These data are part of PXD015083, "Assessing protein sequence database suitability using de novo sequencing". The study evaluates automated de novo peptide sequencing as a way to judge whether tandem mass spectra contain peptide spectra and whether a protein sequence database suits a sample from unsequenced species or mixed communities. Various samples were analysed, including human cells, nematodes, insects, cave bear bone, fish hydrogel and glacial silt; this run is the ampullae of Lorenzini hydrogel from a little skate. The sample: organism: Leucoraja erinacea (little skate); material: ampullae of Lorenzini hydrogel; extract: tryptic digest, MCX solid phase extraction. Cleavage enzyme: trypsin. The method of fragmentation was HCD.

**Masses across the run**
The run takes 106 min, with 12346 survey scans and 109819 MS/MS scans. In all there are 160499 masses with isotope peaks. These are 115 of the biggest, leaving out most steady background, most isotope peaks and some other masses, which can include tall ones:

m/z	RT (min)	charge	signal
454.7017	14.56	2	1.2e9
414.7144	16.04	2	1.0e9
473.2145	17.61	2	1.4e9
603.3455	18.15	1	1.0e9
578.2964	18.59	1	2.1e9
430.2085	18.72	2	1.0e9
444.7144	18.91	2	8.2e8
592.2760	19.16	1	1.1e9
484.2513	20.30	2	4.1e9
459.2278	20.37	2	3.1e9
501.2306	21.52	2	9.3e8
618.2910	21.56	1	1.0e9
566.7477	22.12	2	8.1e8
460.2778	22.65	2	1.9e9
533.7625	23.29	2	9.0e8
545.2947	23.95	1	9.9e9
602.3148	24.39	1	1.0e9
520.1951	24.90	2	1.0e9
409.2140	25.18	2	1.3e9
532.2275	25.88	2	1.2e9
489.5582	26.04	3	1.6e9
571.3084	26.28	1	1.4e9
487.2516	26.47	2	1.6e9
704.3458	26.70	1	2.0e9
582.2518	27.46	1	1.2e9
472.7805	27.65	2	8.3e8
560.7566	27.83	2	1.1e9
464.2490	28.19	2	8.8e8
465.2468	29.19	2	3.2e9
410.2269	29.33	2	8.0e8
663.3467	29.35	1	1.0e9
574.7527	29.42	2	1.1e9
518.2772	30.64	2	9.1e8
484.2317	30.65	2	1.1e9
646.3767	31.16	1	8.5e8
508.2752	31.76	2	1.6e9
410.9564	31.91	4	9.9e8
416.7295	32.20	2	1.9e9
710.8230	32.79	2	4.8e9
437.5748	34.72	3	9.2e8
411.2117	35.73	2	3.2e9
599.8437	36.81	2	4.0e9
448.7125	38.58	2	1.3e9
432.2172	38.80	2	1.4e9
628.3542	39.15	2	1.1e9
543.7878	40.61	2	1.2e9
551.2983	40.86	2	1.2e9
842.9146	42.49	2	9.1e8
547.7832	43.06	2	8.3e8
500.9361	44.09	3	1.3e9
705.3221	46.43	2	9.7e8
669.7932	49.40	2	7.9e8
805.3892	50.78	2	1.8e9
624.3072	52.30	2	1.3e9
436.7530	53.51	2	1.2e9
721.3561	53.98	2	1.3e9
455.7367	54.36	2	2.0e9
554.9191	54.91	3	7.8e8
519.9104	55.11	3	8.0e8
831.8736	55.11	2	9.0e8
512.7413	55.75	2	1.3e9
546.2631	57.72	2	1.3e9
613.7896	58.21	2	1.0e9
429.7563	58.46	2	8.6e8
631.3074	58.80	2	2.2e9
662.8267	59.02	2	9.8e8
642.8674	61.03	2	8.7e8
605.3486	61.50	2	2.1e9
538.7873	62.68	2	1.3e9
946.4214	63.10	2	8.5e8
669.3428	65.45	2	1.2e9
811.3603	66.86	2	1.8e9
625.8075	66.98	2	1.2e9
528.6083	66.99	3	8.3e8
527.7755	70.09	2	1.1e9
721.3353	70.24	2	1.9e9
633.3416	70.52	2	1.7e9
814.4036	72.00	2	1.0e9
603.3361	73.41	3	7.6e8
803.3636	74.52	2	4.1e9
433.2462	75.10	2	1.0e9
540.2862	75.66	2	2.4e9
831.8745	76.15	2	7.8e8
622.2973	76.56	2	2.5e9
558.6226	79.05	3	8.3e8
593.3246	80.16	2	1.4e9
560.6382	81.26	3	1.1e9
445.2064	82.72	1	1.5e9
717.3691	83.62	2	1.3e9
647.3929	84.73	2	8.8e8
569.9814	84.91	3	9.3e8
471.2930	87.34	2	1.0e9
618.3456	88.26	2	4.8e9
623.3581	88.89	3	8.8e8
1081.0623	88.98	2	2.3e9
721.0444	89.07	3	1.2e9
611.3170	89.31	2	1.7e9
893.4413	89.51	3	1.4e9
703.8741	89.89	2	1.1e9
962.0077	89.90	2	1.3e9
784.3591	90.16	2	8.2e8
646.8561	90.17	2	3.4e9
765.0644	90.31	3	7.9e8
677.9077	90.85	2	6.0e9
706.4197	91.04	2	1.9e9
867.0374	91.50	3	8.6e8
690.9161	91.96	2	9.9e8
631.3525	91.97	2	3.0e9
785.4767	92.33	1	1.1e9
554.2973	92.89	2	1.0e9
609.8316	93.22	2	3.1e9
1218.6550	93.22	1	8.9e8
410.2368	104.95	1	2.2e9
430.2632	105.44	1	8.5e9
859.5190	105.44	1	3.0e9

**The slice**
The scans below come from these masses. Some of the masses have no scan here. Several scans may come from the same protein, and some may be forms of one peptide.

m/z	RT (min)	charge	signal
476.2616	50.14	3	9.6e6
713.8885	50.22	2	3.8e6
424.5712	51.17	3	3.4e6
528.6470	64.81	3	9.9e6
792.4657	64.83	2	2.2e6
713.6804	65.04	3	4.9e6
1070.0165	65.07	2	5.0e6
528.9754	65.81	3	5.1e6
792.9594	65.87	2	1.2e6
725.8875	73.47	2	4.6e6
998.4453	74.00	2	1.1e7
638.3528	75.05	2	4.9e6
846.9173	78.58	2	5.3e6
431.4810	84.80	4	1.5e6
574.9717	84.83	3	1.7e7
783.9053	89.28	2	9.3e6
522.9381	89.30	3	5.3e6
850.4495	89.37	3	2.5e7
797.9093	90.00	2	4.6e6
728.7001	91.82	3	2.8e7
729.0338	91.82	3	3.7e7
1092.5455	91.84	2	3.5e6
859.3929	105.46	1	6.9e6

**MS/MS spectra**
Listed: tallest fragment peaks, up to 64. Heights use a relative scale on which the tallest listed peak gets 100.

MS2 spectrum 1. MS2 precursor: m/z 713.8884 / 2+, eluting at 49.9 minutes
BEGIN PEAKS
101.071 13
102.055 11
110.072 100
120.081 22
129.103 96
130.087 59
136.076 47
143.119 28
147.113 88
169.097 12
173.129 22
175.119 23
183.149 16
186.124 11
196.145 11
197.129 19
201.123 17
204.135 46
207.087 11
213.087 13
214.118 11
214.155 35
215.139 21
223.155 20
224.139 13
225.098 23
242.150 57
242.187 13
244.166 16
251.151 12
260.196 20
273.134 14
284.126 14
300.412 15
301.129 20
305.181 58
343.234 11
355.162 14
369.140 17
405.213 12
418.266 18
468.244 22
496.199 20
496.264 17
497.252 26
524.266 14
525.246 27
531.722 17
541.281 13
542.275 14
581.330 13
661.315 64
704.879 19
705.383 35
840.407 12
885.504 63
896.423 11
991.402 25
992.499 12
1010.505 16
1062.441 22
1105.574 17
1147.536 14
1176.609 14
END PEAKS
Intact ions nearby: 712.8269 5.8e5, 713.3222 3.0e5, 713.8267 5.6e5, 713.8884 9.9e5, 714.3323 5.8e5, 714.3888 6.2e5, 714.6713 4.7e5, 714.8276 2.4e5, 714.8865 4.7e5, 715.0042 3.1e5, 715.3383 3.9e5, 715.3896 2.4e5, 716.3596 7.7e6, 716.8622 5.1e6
Shortlist:
1) [+57.0215]-SLFHPEQLITGK, 35%
Source protein: Tubulin alpha-3 chain (mec-12, P91910, Caenorhabditis elegans), if the peptide is right
Fragment ions:
m/z 110.072: Imm-H
m/z 129.103: y1-H2O
m/z 147.113: y1
m/z 885.504: y8
m/z 130.087: y1-NH3
m/z 305.181: y3
m/z 204.135: y2
m/z 705.383: prec-NH3 2+
m/z 120.081: Imm-F
m/z 468.244: internal PEQL
m/z 704.879: prec-H2O 2+
m/z 418.266: y4
m/z 1105.574: b9-NH3
m/z 524.266: b4-H2O
m/z 542.275: b4
m/z 355.162: internal PEQ
m/z 101.071: Imm-Q
m/z 581.330: internal PEQLI
m/z 405.213: b3
m/z 896.423: b7
m/z 102.055: Imm-E
m/z 186.124: y2-H2O

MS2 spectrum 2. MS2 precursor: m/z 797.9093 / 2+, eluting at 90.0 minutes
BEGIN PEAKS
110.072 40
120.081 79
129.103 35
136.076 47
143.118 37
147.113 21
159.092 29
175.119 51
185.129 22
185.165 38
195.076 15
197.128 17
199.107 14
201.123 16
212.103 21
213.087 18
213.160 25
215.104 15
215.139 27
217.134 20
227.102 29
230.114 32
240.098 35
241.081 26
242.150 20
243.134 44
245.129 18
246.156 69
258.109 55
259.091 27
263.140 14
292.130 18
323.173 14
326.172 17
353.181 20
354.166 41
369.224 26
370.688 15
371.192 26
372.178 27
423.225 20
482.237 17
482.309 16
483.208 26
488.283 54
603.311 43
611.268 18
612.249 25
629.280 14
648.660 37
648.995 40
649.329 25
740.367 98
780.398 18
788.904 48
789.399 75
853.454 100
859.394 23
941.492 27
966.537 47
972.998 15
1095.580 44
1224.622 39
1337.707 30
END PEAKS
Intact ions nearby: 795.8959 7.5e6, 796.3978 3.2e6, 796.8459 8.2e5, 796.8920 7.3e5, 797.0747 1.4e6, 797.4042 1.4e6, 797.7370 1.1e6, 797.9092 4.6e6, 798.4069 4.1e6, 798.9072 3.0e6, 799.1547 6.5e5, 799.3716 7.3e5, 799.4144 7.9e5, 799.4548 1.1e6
Shortlist:
1) QELEEILHDLEAR, 99%
Source protein: LOW QUALITY PROTEIN: myosin heavy chain, non-muscle-like (LOC103514485, A0A3Q0J954, Diaphorina citri)
Fragment ions:
m/z 853.454: y7
m/z 740.367: y6
m/z 789.399: prec-NH3 2+
m/z 246.156: y2
m/z 258.109: b2
m/z 488.283: y4
m/z 175.119: y1
m/z 788.904: prec-H2O 2+
m/z 966.537: y8
m/z 243.134: internal EL
m/z 1095.580: y9
m/z 603.311: y5
m/z 354.166: b3-NH3
m/z 110.072: Imm-H
m/z 1224.622: y10
m/z 240.098: b2-H2O
m/z 230.114: a2
m/z 1337.707: y11
m/z 215.139: internal EL-CO
m/z 372.178: internal ELE
m/z 259.091: internal EE
m/z 483.208: b4-NH3
m/z 241.081: b2-NH3
m/z 371.192: b3
m/z 612.249: b5-NH3
m/z 353.181: b3-H2O
m/z 611.268: b5-H2O
m/z 370.688: y6 2+
m/z 629.280: b5

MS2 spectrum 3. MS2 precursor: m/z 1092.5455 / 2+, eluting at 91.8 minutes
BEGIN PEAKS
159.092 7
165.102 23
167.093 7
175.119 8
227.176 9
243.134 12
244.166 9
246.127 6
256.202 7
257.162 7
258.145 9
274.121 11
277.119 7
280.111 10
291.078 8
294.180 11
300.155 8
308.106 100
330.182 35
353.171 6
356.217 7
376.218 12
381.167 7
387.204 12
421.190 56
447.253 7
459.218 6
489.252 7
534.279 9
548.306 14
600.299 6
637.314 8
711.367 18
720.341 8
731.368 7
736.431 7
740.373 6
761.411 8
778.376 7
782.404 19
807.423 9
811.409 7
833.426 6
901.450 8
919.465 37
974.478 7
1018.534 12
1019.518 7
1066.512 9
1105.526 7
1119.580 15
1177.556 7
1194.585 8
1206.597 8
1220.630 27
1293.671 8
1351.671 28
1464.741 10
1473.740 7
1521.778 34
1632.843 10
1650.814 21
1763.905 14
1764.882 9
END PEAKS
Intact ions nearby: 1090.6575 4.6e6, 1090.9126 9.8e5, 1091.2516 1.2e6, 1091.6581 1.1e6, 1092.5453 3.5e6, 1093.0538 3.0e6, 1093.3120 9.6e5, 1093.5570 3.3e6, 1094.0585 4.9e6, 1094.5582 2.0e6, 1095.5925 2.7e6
Shortlist:
1) FC[+57.0215]ILEGLMTTVHAYTATQK, 99%
Source protein: glyceraldehyde-3-phosphate dehydrogenase (phosphorylating) (A2T0P5, Leucoraja erinaceus)
Fragment ions:
m/z 308.106: b2
m/z 421.190: b3
m/z 919.465: y8
m/z 1521.778: y14
m/z 1351.671: y12
m/z 1220.630: y11
m/z 1650.814: y15
m/z 782.404: y7
m/z 711.367: y6
m/z 1119.580: y10
m/z 1763.905: y16
m/z 548.306: y5
m/z 1018.534: y9
m/z 387.204: internal C[+57.0215]IL
m/z 376.218: y3
m/z 243.134: internal LE
m/z 274.121: internal C[+57.0215]I
m/z 280.111: a2
m/z 1464.741: y13
m/z 534.279: b4
m/z 258.145: y2-NH3
m/z 227.176: internal IL
m/z 300.155: internal LEG
m/z 720.341: b6
m/z 901.450: y8-H2O
m/z 1473.740: b13
m/z 257.162: y2-H2O
m/z 447.253: y4
m/z 356.217: internal ILE
m/z 246.127: internal C[+57.0215]I-CO
m/z 833.426: b7

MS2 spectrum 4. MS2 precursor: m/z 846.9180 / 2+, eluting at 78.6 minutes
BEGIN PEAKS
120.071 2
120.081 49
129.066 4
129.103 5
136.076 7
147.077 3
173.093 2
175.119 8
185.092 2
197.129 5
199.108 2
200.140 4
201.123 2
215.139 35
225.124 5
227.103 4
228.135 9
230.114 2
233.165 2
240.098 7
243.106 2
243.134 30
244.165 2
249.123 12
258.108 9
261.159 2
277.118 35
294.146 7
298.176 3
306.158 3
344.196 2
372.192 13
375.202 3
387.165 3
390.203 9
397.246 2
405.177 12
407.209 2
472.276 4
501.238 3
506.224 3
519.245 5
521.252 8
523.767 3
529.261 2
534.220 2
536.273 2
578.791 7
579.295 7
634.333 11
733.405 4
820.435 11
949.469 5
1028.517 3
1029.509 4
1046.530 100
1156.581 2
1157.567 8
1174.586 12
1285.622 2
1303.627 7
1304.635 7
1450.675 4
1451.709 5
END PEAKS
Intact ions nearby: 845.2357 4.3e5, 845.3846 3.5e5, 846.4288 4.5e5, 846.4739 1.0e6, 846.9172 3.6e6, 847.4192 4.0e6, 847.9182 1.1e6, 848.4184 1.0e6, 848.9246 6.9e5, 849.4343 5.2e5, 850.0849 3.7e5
Shortlist: unassigned

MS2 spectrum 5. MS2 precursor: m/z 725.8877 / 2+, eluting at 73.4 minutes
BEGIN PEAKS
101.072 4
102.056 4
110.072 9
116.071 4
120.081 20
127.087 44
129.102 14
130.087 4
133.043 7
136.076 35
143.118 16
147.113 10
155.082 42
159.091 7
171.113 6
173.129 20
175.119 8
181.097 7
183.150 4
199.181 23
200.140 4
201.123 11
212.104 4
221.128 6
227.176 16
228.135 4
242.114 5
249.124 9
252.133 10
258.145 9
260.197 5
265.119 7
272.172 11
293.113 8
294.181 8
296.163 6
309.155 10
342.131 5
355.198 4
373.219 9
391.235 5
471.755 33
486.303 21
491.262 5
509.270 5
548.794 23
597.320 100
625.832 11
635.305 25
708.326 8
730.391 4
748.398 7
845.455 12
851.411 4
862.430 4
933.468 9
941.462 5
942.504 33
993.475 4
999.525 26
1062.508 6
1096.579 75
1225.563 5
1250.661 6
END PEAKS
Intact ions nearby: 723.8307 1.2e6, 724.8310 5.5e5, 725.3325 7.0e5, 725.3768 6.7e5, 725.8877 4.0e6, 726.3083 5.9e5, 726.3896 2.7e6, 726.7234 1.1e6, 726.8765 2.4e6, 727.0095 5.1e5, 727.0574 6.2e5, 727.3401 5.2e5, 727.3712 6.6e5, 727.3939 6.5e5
Shortlist:
1) SLGPPGPPFN[+0.9840]ITPR, 98%
Source protein: Myoferlin (MYOF, Q9NZM1, Homo sapiens)
Fragment ions:
m/z 597.320: y11 2+
m/z 1096.579: y10
m/z 127.087: internal GP-CO
m/z 155.082: internal GP
m/z 471.755: y8 2+
m/z 942.504: y8
m/z 999.525: y9
m/z 548.794: y10 2+
m/z 486.303: y4
m/z 173.129: a2
m/z 120.081: Imm-F
m/z 143.118: internal LG-CO
m/z 845.455: y7
m/z 625.832: y12 2+
m/z 272.172: y2
m/z 201.123: b2
m/z 309.155: internal GPPG
m/z 252.133: internal GPP
m/z 373.219: y3
m/z 258.145: b3
m/z 175.119: y1
m/z 748.398: y6
m/z 1250.661: y12
m/z 171.113: internal LG
m/z 509.270: b6
m/z 491.262: b6-H2O
m/z 730.391: y6-H2O
m/z 355.198: b4

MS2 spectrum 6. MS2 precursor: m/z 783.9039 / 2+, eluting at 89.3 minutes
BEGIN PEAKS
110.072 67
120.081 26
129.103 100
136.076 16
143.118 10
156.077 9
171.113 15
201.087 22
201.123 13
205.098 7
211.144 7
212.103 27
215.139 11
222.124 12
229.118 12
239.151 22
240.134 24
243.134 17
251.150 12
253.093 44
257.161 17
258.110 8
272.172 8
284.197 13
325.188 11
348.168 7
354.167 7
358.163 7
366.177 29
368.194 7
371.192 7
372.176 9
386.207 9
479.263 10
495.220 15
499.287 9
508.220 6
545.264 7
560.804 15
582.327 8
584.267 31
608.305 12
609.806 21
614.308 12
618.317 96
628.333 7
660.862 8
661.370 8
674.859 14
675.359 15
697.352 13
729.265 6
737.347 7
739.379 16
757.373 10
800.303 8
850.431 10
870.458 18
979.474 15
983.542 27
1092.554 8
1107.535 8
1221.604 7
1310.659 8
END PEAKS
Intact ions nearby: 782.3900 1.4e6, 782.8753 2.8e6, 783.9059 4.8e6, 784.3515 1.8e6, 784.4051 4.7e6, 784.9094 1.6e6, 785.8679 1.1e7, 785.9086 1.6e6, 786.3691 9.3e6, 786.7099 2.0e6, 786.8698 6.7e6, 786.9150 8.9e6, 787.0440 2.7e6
Shortlist:
1) KQELEEILHDLEA, 99%
Source protein: LOW QUALITY PROTEIN: myosin heavy chain, non-muscle-like (LOC103514485, A0A3Q0J954, Diaphorina citri)
Fragment ions:
m/z 618.317: b10 2+
m/z 110.072: Imm-H
m/z 253.093: internal HD
m/z 584.267: y5
m/z 366.177: internal LHD
m/z 983.542: b8
m/z 240.134: b2-NH3
m/z 201.087: y2-H2O
m/z 239.151: b2-H2O
m/z 609.806: b10-NH3 2+
m/z 870.458: b7
m/z 243.134: internal EL
m/z 257.161: b2
m/z 739.379: b12 2+
m/z 560.804: b9 2+
m/z 495.220: internal HDLE
m/z 675.359: b11 2+ iso1
m/z 674.859: b11 2+
m/z 201.123: internal DL-CO
m/z 697.352: y6
m/z 251.150: internal LH
m/z 229.118: internal DL
m/z 215.139: internal EL-CO
m/z 479.263: internal ILHD
m/z 757.373: b6
m/z 372.176: internal ELE
m/z 499.287: b4
m/z 386.207: b3
m/z 258.110: internal QE
m/z 1310.659: y11
m/z 368.194: b3-H2O
m/z 354.167: internal ELE-H2O
m/z 371.192: internal QEL
m/z 628.333: b5
m/z 358.163: internal DLE

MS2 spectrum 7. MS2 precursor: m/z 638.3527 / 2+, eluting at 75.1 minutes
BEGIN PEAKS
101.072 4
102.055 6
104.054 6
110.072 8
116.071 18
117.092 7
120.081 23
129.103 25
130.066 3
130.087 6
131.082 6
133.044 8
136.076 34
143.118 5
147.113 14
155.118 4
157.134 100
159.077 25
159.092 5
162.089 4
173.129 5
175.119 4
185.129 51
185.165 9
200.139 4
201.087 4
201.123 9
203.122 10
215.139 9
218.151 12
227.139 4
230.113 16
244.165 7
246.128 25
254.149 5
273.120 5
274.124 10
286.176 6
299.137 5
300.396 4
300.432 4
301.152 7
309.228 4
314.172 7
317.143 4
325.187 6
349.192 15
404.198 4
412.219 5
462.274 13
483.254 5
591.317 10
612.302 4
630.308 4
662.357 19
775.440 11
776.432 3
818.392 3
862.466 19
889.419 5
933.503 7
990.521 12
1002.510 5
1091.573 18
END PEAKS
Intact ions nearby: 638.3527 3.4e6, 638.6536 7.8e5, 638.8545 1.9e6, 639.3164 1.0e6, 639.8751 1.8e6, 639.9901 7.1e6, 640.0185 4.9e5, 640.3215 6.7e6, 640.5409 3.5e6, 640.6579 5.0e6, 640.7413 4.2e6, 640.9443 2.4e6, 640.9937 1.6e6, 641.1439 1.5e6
Shortlist: no peptide assigned

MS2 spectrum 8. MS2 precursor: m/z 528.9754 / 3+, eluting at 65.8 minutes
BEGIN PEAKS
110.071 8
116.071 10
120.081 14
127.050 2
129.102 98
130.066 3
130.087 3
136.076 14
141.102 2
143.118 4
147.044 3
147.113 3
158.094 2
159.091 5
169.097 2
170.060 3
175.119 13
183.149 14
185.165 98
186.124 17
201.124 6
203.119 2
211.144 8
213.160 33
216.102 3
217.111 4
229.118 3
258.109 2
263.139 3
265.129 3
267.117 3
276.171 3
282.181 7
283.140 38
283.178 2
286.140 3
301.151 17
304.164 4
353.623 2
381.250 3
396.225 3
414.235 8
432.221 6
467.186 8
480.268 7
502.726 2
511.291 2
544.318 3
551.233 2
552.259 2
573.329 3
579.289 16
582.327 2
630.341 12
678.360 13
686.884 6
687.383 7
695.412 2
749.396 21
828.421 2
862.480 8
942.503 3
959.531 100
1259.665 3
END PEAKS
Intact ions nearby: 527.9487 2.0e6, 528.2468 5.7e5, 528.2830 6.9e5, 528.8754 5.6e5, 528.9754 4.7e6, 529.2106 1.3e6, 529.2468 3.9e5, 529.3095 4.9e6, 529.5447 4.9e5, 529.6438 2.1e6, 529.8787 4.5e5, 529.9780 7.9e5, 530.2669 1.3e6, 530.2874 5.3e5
Shortlist:
1) LVIN[+0.9840]GKPIAVFQER, 90%
Source protein: glyceraldehyde-3-phosphate dehydrogenase (phosphorylating) (A2T0P5, Leucoraja erinaceus)
Fragment ions:
m/z 959.531: y8
m/z 185.165: a2
m/z 213.160: b2
m/z 749.396: y6
m/z 186.124: internal GK
m/z 301.151: internal N[+0.9840]GK
m/z 579.289: y4
m/z 120.081: Imm-F
m/z 183.149: internal PI-CO
m/z 175.119: y1
m/z 678.360: y5
m/z 630.341: y11 2+
m/z 862.480: y7
m/z 211.144: internal PI
m/z 414.235: internal IN[+0.9840]GK
m/z 480.268: y8 2+
m/z 282.181: internal PIA
m/z 687.383: y12 2+ iso1
m/z 432.221: y3
m/z 686.884: y12 2+
m/z 201.124: internal IN[+0.9840]-CO
m/z 304.164: y2
m/z 1259.665: y11
m/z 229.118: internal IN[+0.9840]
m/z 381.250: internal PIAV
m/z 942.503: y8-NH3
m/z 286.140: internal IN[+0.9840]G
m/z 544.318: y9 2+
m/z 158.094: y1-NH3
m/z 258.109: internal QE
m/z 283.178: internal GKP

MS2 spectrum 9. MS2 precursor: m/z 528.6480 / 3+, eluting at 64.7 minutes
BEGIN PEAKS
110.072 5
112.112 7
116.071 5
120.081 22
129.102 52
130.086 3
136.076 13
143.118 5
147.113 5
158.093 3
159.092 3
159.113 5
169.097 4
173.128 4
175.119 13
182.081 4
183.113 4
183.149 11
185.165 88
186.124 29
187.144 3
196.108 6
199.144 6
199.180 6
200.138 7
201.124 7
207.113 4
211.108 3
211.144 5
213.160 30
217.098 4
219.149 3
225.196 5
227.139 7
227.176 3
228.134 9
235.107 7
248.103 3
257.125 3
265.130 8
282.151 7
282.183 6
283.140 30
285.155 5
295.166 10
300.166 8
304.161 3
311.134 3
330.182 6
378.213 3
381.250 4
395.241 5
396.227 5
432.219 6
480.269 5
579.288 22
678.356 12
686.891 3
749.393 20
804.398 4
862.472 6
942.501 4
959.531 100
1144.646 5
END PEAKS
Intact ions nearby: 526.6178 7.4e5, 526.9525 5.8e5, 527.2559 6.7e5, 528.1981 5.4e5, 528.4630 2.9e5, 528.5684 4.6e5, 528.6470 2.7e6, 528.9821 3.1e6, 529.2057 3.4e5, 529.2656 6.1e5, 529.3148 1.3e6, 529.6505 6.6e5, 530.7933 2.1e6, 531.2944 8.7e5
Against scan 8, the neutral mass is about 0.98 Da lighter. Shared peaks include that scan's y2, y3, y4, y5, y6, y7, y8 and y8 2+.
Shortlist:
1) LVINGKPIAVFQER, 99%
Source protein: glyceraldehyde-3-phosphate dehydrogenase (phosphorylating) (A2T0P5, Leucoraja erinaceus)
Fragment ions:
m/z 959.531: y8
m/z 185.165: a2
m/z 213.160: b2
m/z 186.124: internal GK
m/z 120.081: Imm-F
m/z 579.288: y4
m/z 749.393: y6
m/z 175.119: y1
m/z 678.356: y5
m/z 183.149: internal PI-CO
m/z 228.134: internal IN
m/z 300.166: internal NGK
m/z 200.138: internal IN-CO
m/z 432.219: y3
m/z 862.472: y7
m/z 282.183: internal PIA
m/z 285.155: internal ING
m/z 480.269: y8 2+
m/z 1144.646: y10
m/z 211.144: internal PI
m/z 942.501: y8-NH3
m/z 381.250: internal PIAV
m/z 304.161: y2
m/z 158.093: y1-NH3

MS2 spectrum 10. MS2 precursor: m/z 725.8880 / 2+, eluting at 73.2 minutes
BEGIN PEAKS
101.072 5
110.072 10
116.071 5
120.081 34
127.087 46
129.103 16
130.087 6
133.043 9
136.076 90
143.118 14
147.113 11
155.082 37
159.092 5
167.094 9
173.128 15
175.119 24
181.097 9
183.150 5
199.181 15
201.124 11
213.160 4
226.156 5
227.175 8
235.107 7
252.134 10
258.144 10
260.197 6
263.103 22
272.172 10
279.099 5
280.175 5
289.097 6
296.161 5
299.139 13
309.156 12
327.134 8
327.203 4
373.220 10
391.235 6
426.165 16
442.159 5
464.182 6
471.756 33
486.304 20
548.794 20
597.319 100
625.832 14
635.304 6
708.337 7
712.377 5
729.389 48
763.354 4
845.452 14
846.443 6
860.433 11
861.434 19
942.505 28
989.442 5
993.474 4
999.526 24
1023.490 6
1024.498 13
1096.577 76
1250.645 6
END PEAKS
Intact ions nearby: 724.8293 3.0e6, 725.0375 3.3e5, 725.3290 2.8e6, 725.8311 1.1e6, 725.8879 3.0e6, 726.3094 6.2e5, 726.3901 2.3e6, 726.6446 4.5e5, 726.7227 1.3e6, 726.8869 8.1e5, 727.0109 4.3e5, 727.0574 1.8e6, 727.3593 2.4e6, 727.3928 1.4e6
The same precursor as scan 5 and at about the same time. Shared peaks include scan 5's y8, y8 2+, y9, y10, y10 2+, y11 2+, y12 and y12 2+.
Shortlist:
1) SLGPPGPPFN[+0.9840]ITPR, 95%
Source protein: Myoferlin (MYOF, Q9NZM1, Homo sapiens)
Fragment ions:
m/z 597.319: y11 2+
m/z 1096.577: y10
m/z 127.087: internal GP-CO
m/z 155.082: internal GP
m/z 120.081: Imm-F
m/z 471.756: y8 2+
m/z 942.505: y8
m/z 999.526: y9
m/z 175.119: y1
m/z 263.103: internal FN[+0.9840]
m/z 548.794: y10 2+
m/z 486.304: y4
m/z 173.128: a2
m/z 845.452: y7
m/z 625.832: y12 2+
m/z 309.156: internal GPPG
m/z 201.124: b2
m/z 258.144: b3
m/z 373.220: y3
m/z 272.172: y2
m/z 252.134: internal GPP
m/z 235.107: internal FN[+0.9840]-CO
m/z 1250.645: y12

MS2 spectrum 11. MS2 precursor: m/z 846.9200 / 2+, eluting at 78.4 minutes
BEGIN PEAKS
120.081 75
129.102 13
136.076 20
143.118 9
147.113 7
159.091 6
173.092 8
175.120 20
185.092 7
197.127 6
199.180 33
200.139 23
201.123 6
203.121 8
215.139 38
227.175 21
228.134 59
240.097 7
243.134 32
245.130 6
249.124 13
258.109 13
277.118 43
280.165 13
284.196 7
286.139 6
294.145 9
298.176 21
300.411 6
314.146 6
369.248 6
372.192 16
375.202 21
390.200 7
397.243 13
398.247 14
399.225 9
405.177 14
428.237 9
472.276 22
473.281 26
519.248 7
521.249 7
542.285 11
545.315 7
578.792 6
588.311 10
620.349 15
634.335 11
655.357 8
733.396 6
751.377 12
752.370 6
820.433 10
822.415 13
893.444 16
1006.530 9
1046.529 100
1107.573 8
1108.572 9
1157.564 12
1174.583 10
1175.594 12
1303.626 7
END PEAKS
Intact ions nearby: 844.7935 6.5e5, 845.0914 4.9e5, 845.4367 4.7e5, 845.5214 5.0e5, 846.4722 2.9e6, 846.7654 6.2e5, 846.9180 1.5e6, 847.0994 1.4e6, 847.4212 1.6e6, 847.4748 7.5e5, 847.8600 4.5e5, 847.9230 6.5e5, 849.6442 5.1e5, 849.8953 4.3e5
Shortlist: no reliable match

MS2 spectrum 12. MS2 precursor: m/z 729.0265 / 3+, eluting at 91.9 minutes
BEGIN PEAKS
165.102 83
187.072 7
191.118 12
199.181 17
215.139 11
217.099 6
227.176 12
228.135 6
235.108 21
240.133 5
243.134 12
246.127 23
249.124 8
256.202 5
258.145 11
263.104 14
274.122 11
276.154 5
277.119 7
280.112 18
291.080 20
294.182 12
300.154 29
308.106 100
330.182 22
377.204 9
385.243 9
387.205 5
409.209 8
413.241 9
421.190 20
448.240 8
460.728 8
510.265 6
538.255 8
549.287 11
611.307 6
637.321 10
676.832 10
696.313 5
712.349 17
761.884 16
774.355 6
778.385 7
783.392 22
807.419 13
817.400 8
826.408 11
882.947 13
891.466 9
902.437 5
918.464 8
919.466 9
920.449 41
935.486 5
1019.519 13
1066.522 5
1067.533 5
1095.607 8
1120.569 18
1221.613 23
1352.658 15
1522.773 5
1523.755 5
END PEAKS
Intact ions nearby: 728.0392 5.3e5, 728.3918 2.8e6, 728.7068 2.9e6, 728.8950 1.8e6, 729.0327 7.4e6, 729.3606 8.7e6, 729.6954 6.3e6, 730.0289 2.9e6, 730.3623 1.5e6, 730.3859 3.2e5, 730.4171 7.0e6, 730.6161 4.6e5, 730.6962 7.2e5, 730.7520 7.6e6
Relative to scan 3, this peptide measures about 0.98 Da heavier. The peaks in common include scan 3's b2 and b3. Shifted by that mass: that scan's y3 to 377.204, y4 to 448.240, y5 to 549.287, y6 to 712.349, y7 to 783.392.
Shortlist:
1) FC[+57.0215]ILEGLMTTVHAYTATQ[+0.9840]K, 99%
Source protein: glyceraldehyde-3-phosphate dehydrogenase (phosphorylating) (A2T0P5, Leucoraja erinaceus)
Fragment ions:
m/z 308.106: b2
m/z 920.449: y8
m/z 300.154: internal LEG
m/z 246.127: internal C[+57.0215]I-CO
m/z 1221.613: y11
m/z 783.392: y7
m/z 235.108: internal AY
m/z 421.190: b3
m/z 280.112: a2
m/z 1120.569: y10
m/z 199.181: internal IL-CO
m/z 712.349: y6
m/z 761.884: y14 2+
m/z 1352.658: y12
m/z 1019.519: y9
m/z 882.947: y16 2+
m/z 227.176: internal IL
m/z 243.134: internal LE
m/z 258.145: y2-H2O
m/z 549.287: y5
m/z 274.122: internal C[+57.0215]I
m/z 215.139: internal LE-CO
m/z 826.408: y15 2+
m/z 676.832: y12 2+
m/z 413.241: internal ILEG
m/z 377.204: y3
m/z 817.400: y15-H2O 2+
m/z 448.240: y4
m/z 460.728: y8 2+
m/z 187.072: internal EG
m/z 611.307: y11 2+
m/z 510.265: y9 2+
m/z 276.154: y2
m/z 902.437: y8-H2O
m/z 387.205: internal C[+57.0215]IL
m/z 1522.773: y14

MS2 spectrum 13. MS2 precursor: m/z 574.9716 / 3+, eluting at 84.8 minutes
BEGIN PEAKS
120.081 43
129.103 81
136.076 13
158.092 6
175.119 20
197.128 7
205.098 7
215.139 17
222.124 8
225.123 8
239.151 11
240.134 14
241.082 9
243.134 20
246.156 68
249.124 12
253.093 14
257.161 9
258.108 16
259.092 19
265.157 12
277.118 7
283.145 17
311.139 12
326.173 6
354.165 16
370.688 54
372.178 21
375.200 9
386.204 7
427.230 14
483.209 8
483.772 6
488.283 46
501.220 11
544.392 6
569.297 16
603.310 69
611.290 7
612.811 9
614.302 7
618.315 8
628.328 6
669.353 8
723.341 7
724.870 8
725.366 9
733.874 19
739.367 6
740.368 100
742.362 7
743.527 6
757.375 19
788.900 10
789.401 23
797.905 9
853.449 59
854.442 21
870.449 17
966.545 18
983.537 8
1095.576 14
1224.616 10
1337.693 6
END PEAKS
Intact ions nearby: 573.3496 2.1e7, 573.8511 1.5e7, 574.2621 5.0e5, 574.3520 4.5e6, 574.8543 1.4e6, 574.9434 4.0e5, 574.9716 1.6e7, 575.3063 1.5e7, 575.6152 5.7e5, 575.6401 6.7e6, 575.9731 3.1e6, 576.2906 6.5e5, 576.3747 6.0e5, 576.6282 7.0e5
Relative to scan 2, this peptide measures about 128.09 Da heavier. Recurring here: scan 2's y5, y6, y6 2+, y7, y8, y9, y10 and y11. Moved by the same mass: scan 2's b2 to 386.204 (b3 here), b5 to 757.375 (b6 here).
Shortlist:
1) KQELEEILHDLEAR, 99%
Source protein: LOW QUALITY PROTEIN: myosin heavy chain, non-muscle-like (LOC103514485, A0A3Q0J954, Diaphorina citri)
Fragment ions:
m/z 740.368: y6
m/z 603.310: y5
m/z 246.156: y2
m/z 853.449: y7
m/z 370.688: y6 2+
m/z 488.283: y4
m/z 789.401: y13-NH3 2+
m/z 372.178: internal ELE
m/z 175.119: y1
m/z 243.134: internal EL
m/z 757.375: b6
m/z 259.092: internal EE
m/z 733.874: y12 2+
m/z 966.545: y8
m/z 870.449: b7
m/z 215.139: internal EL-CO
m/z 258.108: internal QE
m/z 354.165: internal ELE-H2O
m/z 569.297: prec-NH3 3+
m/z 427.230: y7 2+
m/z 253.093: internal HD
m/z 1095.576: y9
m/z 240.134: b2-NH3
m/z 501.220: internal ELEE
m/z 239.151: b2-H2O
m/z 788.900: y13-H2O 2+
m/z 1224.616: y10
m/z 612.811: y10 2+
m/z 241.082: internal EE-H2O
m/z 375.200: y3
m/z 257.161: b2
m/z 725.366: y12-NH3 2+
m/z 797.905: y13 2+
m/z 669.353: y11 2+
m/z 225.123: internal EL-H2O
m/z 618.315: b10 2+
m/z 724.870: y12-H2O 2+
m/z 983.537: b8
m/z 386.204: b3
m/z 723.341: y6-NH3
m/z 628.328: b5
m/z 1337.693: y11
m/z 483.772: y8 2+
m/z 158.092: y1-NH3

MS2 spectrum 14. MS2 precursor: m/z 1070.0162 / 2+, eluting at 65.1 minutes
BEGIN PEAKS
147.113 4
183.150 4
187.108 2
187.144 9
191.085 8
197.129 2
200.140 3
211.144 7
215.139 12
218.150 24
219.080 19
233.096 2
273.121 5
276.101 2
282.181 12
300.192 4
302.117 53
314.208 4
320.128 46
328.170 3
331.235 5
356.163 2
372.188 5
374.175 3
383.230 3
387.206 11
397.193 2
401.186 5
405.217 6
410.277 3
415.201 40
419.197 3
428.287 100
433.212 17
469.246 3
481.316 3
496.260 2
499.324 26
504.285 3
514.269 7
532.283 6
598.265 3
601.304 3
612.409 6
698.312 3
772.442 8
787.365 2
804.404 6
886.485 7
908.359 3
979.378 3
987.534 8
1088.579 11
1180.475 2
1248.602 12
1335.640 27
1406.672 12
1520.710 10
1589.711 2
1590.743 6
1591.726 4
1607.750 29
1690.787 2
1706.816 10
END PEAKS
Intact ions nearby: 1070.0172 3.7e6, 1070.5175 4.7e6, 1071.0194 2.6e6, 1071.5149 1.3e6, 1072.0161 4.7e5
Shortlist:
1) SMTIVSNASC[+57.0215]TTNC[+57.0215]LAPLAK, 99%
Source protein: glyceraldehyde-3-phosphate dehydrogenase (phosphorylating) (A2T0P5, Leucoraja erinaceus)
Fragment ions:
m/z 428.287: y4
m/z 302.117: b3-H2O
m/z 320.128: b3
m/z 415.201: b4-H2O
m/z 1607.750: y15
m/z 1335.640: y12
m/z 499.324: y5
m/z 218.150: y2
m/z 219.080: b2
m/z 433.212: b4
m/z 215.139: internal TI
m/z 1248.602: y11
m/z 282.181: internal LAP
m/z 1406.672: y13
m/z 1088.579: y10
m/z 1520.710: y14
m/z 1706.816: y16
m/z 187.144: internal TI-CO
m/z 191.085: a2
m/z 987.534: y9
m/z 772.442: y7
m/z 886.485: y8
m/z 514.269: b5-H2O
m/z 211.144: internal PL
m/z 612.409: y6
m/z 532.283: b5
m/z 1590.743: y15-NH3
m/z 405.217: a4
m/z 331.235: y3
m/z 273.121: internal SNA
m/z 372.188: internal VSNA
m/z 147.113: y1
m/z 183.150: internal PL-CO
m/z 314.208: y3-NH3
m/z 300.192: internal IVS
m/z 200.140: y2-H2O
m/z 601.304: b6-H2O
m/z 504.285: a5
m/z 410.277: y4-H2O
m/z 233.096: internal MT
m/z 787.365: b8-NH3
m/z 187.108: internal VS
m/z 197.129: internal TI-H2O

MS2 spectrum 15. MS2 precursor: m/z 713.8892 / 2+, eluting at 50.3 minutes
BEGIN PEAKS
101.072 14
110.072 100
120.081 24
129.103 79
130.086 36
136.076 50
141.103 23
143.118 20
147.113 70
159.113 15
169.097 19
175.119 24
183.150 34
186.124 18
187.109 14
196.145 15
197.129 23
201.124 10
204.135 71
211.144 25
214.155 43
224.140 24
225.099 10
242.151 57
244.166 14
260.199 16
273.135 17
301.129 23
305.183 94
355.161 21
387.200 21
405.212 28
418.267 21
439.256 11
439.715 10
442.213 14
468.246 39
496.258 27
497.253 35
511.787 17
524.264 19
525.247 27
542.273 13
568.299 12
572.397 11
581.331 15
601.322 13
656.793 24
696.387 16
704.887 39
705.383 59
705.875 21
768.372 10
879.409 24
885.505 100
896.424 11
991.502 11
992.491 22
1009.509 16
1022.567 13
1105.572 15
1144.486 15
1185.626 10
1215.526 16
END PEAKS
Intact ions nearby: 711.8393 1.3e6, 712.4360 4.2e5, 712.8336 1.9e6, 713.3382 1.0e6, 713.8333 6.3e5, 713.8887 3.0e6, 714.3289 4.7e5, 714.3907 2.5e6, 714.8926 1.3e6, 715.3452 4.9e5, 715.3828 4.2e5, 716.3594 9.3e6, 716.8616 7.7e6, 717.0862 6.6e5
Shortlist: no peptide assigned

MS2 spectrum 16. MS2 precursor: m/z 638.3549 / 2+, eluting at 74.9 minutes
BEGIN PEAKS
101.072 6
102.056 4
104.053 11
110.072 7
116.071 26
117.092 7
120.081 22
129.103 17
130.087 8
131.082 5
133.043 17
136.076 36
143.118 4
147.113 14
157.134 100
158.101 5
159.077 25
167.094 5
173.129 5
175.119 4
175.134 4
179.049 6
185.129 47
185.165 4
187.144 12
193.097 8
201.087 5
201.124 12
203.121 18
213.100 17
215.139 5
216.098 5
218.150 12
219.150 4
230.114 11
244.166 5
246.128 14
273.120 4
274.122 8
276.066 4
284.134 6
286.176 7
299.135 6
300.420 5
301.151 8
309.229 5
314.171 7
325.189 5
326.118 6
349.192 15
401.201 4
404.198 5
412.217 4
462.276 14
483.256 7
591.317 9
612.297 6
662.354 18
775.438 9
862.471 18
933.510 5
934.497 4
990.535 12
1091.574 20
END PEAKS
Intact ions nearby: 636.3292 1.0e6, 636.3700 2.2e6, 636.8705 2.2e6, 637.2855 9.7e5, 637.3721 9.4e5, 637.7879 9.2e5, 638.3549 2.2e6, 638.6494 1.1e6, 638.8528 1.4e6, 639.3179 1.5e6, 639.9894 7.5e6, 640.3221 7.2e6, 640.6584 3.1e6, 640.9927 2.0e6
Shortlist: unidentified

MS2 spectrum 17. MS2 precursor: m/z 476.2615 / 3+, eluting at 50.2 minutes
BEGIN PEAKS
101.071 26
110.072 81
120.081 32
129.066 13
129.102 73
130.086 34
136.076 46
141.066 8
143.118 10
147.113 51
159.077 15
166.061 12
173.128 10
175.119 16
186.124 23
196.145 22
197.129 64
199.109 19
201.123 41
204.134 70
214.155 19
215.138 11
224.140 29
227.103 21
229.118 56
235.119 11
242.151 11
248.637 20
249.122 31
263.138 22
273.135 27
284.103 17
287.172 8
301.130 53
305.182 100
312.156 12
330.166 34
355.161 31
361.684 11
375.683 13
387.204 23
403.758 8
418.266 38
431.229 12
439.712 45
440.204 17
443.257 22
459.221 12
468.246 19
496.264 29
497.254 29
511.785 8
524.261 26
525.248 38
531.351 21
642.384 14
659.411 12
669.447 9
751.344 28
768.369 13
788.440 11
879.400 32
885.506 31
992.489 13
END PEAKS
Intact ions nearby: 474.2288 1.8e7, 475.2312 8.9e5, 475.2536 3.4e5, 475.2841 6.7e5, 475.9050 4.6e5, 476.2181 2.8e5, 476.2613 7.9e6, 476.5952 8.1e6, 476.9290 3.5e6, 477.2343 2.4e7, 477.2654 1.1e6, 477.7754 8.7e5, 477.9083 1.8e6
Shortlist:
1) [+57.0215]-SLFHPEQLITGK, 45%
Source protein: Tubulin alpha-3 chain (mec-12, P91910, Caenorhabditis elegans), if the peptide is right
Fragment ions:
m/z 305.182: y3
m/z 110.072: Imm-H
m/z 129.102: y1-H2O
m/z 204.134: y2
m/z 197.129: internal IT-H2O
m/z 147.113: y1
m/z 439.712: b7-H2O 2+
m/z 201.123: y4-NH3 2+
m/z 418.266: y4
m/z 130.086: y1-NH3
m/z 879.400: b7-NH3
m/z 120.081: Imm-F
m/z 355.161: internal PEQ
m/z 885.506: y8
m/z 524.261: b4-H2O
m/z 101.071: Imm-Q
m/z 387.204: b3-H2O
m/z 186.124: y2-H2O
m/z 443.257: y8 2+
m/z 531.351: y5
m/z 227.103: internal PE
m/z 199.109: internal PE-CO
m/z 468.246: internal PEQL
m/z 214.155: internal QL-CO
m/z 440.204: b7-NH3 2+
m/z 159.077: internal TG
m/z 642.384: y6-NH3
m/z 992.489: b8-NH3
m/z 375.683: b6-H2O 2+
m/z 768.369: b6
m/z 659.411: y6
m/z 215.138: internal IT
m/z 235.119: internal HP
m/z 242.151: internal QL
m/z 287.172: y3-H2O
m/z 141.066: internal TG-H2O
m/z 511.785: y9 2+

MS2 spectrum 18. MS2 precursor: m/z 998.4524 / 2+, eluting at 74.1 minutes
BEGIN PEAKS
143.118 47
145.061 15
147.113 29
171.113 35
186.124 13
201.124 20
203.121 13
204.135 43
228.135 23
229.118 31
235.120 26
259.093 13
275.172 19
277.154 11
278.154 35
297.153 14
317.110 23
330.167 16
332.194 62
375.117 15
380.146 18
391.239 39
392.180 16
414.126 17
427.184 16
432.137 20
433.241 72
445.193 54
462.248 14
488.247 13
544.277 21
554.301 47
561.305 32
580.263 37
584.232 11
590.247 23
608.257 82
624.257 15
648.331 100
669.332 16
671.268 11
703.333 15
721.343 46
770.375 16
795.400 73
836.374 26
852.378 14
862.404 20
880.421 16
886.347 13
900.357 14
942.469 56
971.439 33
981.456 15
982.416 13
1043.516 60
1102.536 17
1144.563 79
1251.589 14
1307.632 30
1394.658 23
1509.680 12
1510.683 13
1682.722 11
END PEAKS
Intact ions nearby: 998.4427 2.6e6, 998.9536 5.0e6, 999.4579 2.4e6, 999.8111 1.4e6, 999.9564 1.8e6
Shortlist:
1) SM[+15.9949]GKSNGSPAETSGQQTGAGK, 85%
Fragment ions:
m/z 433.241: y5
m/z 332.194: y4
m/z 204.135: y2
m/z 561.305: y6
m/z 147.113: y1
m/z 544.277: y6-NH3
m/z 275.172: y3
m/z 852.378: b18-H2O 2+
m/z 186.124: y2-H2O

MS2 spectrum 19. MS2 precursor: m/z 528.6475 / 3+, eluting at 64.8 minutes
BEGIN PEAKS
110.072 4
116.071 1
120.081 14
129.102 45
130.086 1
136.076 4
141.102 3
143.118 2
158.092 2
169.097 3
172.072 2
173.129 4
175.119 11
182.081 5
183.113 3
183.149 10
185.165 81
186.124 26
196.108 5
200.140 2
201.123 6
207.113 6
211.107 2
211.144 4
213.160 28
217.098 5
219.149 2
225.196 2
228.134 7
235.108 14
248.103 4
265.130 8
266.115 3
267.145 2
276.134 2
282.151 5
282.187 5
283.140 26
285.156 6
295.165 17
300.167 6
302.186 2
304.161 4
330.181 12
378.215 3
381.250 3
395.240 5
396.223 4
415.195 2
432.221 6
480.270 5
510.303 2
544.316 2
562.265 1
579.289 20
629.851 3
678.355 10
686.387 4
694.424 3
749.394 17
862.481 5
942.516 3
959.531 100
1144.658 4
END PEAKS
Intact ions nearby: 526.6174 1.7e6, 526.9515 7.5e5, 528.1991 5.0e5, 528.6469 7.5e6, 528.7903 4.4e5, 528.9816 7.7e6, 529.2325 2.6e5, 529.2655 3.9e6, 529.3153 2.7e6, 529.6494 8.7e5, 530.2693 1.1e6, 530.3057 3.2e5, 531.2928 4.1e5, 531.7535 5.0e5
Same precursor as scan 9 and at about the same time. Recurring here: scan 9's y3, y4, y5, y6, y7, y8, y8 2+ and y10.
Shortlist:
1) LVINGKPIAVFQER, 99%
Source protein: glyceraldehyde-3-phosphate dehydrogenase (phosphorylating) (A2T0P5, Leucoraja erinaceus)
Fragment ions:
m/z 959.531: y8
m/z 185.165: a2
m/z 213.160: b2
m/z 186.124: internal GK
m/z 579.289: y4
m/z 749.394: y6
m/z 120.081: Imm-F
m/z 175.119: y1
m/z 678.355: y5
m/z 183.149: internal PI-CO
m/z 228.134: internal IN
m/z 300.167: internal NGK
m/z 432.221: y3
m/z 285.156: internal ING
m/z 862.481: y7
m/z 480.270: y8 2+
m/z 686.387: y12 2+
m/z 211.144: internal PI
m/z 1144.658: y10
m/z 304.161: y2
m/z 629.851: y11 2+
m/z 381.250: internal PIAV
m/z 172.072: internal NG
m/z 200.140: internal IN-CO
m/z 276.134: internal FQ
m/z 415.195: y3-NH3
m/z 158.092: y1-NH3
m/z 544.316: y9 2+
m/z 562.265: y4-NH3

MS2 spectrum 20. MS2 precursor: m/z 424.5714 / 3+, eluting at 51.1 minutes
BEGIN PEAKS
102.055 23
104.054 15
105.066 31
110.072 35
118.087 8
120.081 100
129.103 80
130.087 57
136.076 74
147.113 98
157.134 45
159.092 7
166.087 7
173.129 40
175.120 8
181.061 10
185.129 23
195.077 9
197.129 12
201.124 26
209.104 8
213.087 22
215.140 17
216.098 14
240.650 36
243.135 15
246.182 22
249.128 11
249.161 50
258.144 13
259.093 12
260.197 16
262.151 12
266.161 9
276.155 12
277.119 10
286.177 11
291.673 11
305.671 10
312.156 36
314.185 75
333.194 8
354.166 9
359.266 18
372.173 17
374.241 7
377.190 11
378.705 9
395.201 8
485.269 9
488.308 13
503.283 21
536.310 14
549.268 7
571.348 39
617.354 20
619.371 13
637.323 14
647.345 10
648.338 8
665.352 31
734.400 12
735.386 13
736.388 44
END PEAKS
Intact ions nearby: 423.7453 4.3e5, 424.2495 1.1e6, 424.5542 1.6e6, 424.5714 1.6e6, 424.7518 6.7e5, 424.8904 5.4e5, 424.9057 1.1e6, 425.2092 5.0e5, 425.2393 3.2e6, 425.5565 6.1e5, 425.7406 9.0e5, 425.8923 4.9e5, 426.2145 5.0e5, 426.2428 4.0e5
Shortlist: none found

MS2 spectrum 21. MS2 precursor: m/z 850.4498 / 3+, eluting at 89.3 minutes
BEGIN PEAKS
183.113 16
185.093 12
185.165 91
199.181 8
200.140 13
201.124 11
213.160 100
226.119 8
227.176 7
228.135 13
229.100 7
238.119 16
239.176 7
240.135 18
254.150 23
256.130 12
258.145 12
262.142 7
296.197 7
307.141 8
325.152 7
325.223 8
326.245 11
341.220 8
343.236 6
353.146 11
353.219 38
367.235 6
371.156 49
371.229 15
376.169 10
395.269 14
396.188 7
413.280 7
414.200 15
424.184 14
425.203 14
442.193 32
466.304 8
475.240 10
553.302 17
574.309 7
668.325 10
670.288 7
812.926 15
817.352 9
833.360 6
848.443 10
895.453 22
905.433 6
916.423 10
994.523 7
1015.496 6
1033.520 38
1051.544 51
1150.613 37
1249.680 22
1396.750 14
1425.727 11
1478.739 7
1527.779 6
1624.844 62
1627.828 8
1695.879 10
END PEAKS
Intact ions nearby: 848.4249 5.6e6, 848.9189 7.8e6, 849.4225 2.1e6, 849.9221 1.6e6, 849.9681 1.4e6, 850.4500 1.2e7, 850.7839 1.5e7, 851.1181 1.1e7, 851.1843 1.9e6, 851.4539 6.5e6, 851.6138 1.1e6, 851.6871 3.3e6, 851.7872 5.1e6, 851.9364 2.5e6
Shortlist:
1) VIISAPSADAPMFVVGVNLDKYDK, 99%
Source protein: glyceraldehyde-3-phosphate dehydrogenase (phosphorylating) (A2T0P5, Leucoraja erinaceus)
Fragment ions:
m/z 213.160: b2
m/z 185.165: a2
m/z 1624.844: y14
m/z 1051.544: y9
m/z 371.156: internal PSAD
m/z 1033.520: y19 2+
m/z 1150.613: y10
m/z 442.193: internal PSADA
m/z 1249.680: y11
m/z 895.453: y7
m/z 553.302: y4
m/z 183.113: internal IS-H2O
m/z 238.119: internal SAP-H2O
m/z 812.926: y14 2+
m/z 1396.750: y12
m/z 395.269: b4-H2O
m/z 425.203: y3
m/z 228.135: internal NL
m/z 200.140: internal NL-CO
m/z 185.093: internal PS
m/z 256.130: internal SAP
m/z 326.245: b3
m/z 201.124: internal IS
m/z 1695.879: y15
m/z 475.240: internal PMFV
m/z 376.169: internal PMF
m/z 668.325: y5
m/z 848.443: y15 2+
m/z 466.304: b5-H2O
m/z 199.181: internal II-CO
m/z 227.176: internal II
m/z 229.100: internal PM
m/z 994.523: y8
m/z 262.142: y2
m/z 413.280: b4
m/z 574.309: internal PMFVV
m/z 1527.779: y13

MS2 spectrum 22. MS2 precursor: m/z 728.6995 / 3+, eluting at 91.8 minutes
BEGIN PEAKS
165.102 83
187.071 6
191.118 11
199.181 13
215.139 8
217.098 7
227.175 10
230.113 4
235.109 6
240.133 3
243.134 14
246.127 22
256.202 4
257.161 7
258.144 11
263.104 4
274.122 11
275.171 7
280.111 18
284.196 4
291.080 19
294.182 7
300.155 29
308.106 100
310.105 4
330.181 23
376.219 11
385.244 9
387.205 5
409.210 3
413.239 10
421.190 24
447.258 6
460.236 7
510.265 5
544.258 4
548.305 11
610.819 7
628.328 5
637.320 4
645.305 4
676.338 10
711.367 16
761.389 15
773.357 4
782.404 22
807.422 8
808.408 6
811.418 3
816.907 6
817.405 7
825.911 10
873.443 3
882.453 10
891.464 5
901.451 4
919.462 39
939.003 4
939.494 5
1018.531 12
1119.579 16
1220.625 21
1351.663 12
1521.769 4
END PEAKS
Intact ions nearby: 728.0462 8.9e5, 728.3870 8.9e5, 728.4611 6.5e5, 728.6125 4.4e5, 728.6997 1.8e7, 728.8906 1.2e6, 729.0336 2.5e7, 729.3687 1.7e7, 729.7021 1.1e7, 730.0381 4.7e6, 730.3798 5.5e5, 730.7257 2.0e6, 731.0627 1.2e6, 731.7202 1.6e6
Same neutral mass as scan 3, at another charge and at about the same time. Shared peaks include that scan's y6, y7, y8, y9, y10, y11, y12 and y14.
Shortlist:
1) FC[+57.0215]ILEGLMTTVHAYTATQK, 99%
Source protein: glyceraldehyde-3-phosphate dehydrogenase (phosphorylating) (A2T0P5, Leucoraja erinaceus)
Fragment ions:
m/z 308.106: b2
m/z 919.462: y8
m/z 300.155: internal LEG
m/z 421.190: b3
m/z 246.127: internal C[+57.0215]I-CO
m/z 782.404: y7
m/z 1220.625: y11
m/z 280.111: a2
m/z 711.367: y6
m/z 1119.579: y10
m/z 761.389: y14 2+
m/z 243.134: internal LE
m/z 199.181: internal IL-CO
m/z 1351.663: y12
m/z 1018.531: y9
m/z 274.122: internal C[+57.0215]I
m/z 548.305: y5
m/z 258.144: y2-NH3
m/z 376.219: y3
m/z 413.239: internal ILEG
m/z 825.911: y15 2+
m/z 882.453: y16 2+
m/z 227.175: internal IL
m/z 676.338: y12 2+
m/z 215.139: internal LE-CO
m/z 257.161: y2-H2O
m/z 275.171: y2
m/z 817.405: y15-NH3 2+
m/z 610.819: y11 2+
m/z 460.236: y8 2+
m/z 187.071: internal EG
m/z 235.109: internal AY
m/z 816.907: y15-H2O 2+
m/z 447.258: y4
m/z 387.205: internal C[+57.0215]IL
m/z 901.451: y8-H2O
m/z 1521.769: y14
m/z 230.113: internal TQ
m/z 939.003: y17 2+
m/z 645.305: b5-H2O
m/z 873.443: y16-H2O 2+

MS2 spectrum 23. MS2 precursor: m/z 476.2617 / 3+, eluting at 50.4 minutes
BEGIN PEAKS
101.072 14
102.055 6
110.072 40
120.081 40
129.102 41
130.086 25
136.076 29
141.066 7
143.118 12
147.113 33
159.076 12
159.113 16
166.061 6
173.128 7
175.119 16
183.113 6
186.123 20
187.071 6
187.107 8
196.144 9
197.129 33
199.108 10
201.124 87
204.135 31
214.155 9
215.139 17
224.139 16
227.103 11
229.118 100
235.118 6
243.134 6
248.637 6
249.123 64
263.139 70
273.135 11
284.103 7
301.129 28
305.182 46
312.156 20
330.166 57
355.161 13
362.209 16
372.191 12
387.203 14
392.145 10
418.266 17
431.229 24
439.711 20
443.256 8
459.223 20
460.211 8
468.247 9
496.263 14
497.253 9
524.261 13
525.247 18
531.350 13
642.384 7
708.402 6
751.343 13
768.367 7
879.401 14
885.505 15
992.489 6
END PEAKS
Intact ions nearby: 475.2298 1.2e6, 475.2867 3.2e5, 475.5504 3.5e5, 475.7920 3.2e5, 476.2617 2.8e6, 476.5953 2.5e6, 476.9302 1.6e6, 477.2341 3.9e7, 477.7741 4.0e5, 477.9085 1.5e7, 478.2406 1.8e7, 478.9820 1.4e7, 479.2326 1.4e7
Shortlist:
1) [+57.0215]-SLFHPEQLITGK, 30%
Source protein: Tubulin alpha-3 chain (mec-12, P91910, Caenorhabditis elegans), if the peptide is right
Fragment ions:
m/z 201.124: y4-NH3 2+
m/z 305.182: y3
m/z 129.102: y1-H2O
m/z 110.072: Imm-H
m/z 120.081: Imm-F
m/z 147.113: y1
m/z 204.135: y2
m/z 130.086: y1-NH3
m/z 439.711: b7-H2O 2+
m/z 186.123: y2-H2O
m/z 418.266: y4
m/z 885.505: y8
m/z 101.072: Imm-Q
m/z 879.401: b7-NH3
m/z 387.203: b3-H2O
m/z 355.161: internal PEQ
m/z 524.261: b4-H2O
m/z 531.350: y5
m/z 468.247: internal PEQL
m/z 443.256: y8 2+
m/z 187.107: y2-NH3
m/z 768.367: b6
m/z 642.384: y6-NH3
m/z 102.055: Imm-E
m/z 992.489: b8-NH3

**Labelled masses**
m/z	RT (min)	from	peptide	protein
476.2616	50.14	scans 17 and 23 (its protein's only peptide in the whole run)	[+57.0215]-SLFHPEQLITGK (only a guess)	mec-12, if the peptide is right (rests on one peptide)
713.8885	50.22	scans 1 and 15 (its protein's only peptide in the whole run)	[+57.0215]-SLFHPEQLITGK (only a guess)	mec-12, if the peptide is right (rests on one peptide)
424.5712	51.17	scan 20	no label	-
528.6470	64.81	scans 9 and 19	LVINGKPIAVFQER	glyceraldehyde-3-phosphate dehydrogenase (phosphorylating) (A2T0P5)
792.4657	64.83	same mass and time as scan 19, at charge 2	LVINGKPIAVFQER	glyceraldehyde-3-phosphate dehydrogenase (phosphorylating) (A2T0P5)
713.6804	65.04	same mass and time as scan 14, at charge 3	SMTIVSNASC[+57.0215]TTNC[+57.0215]LAPLAK	glyceraldehyde-3-phosphate dehydrogenase (phosphorylating) (A2T0P5)
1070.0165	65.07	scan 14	SMTIVSNASC[+57.0215]TTNC[+57.0215]LAPLAK	glyceraldehyde-3-phosphate dehydrogenase (phosphorylating) (A2T0P5)
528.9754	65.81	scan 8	LVIN[+0.9840]GKPIAVFQER	glyceraldehyde-3-phosphate dehydrogenase (phosphorylating) (A2T0P5)
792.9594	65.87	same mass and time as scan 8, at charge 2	LVIN[+0.9840]GKPIAVFQER	glyceraldehyde-3-phosphate dehydrogenase (phosphorylating) (A2T0P5)
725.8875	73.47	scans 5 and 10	SLGPPGPPFN[+0.9840]ITPR	MYOF
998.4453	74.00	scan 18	SM[+15.9949]GKSNGSPAETSGQQTGAGK	-
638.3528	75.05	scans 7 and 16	no label	-
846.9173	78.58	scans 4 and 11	no label	-
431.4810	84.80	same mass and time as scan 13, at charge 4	KQELEEILHDLEAR	LOW QUALITY PROTEIN: myosin heavy chain, non-muscle-like (A0A3Q0J954)
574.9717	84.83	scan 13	KQELEEILHDLEAR	LOW QUALITY PROTEIN: myosin heavy chain, non-muscle-like (A0A3Q0J954)
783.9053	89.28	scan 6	KQELEEILHDLEA	LOW QUALITY PROTEIN: myosin heavy chain, non-muscle-like (A0A3Q0J954)
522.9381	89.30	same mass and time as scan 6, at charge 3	KQELEEILHDLEA	LOW QUALITY PROTEIN: myosin heavy chain, non-muscle-like (A0A3Q0J954)
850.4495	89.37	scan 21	VIISAPSADAPMFVVGVNLDKYDK	glyceraldehyde-3-phosphate dehydrogenase (phosphorylating) (A2T0P5)
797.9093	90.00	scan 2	QELEEILHDLEAR	LOW QUALITY PROTEIN: myosin heavy chain, non-muscle-like (A0A3Q0J954)
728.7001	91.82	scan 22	FC[+57.0215]ILEGLMTTVHAYTATQK	glyceraldehyde-3-phosphate dehydrogenase (phosphorylating) (A2T0P5)
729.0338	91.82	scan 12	FC[+57.0215]ILEGLMTTVHAYTATQ[+0.9840]K	glyceraldehyde-3-phosphate dehydrogenase (phosphorylating) (A2T0P5)
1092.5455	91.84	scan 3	FC[+57.0215]ILEGLMTTVHAYTATQK	glyceraldehyde-3-phosphate dehydrogenase (phosphorylating) (A2T0P5)
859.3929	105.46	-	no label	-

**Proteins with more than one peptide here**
- Scans 2, 6 and 13: 3 peptides of LOW QUALITY PROTEIN: myosin heavy chain, non-muscle-like (LOC103514485, A0A3Q0J954, Diaphorina citri). These scans cover residues 1012-1025 of its 2225 residues.
- Scans 3, 8, 9, 12, 14, 19, 21 and 22: 4 peptides of glyceraldehyde-3-phosphate dehydrogenase (phosphorylating) (A2T0P5, Leucoraja erinaceus). These scans cover residues 20-33, 72-115 and 121-139 of its 153 residues.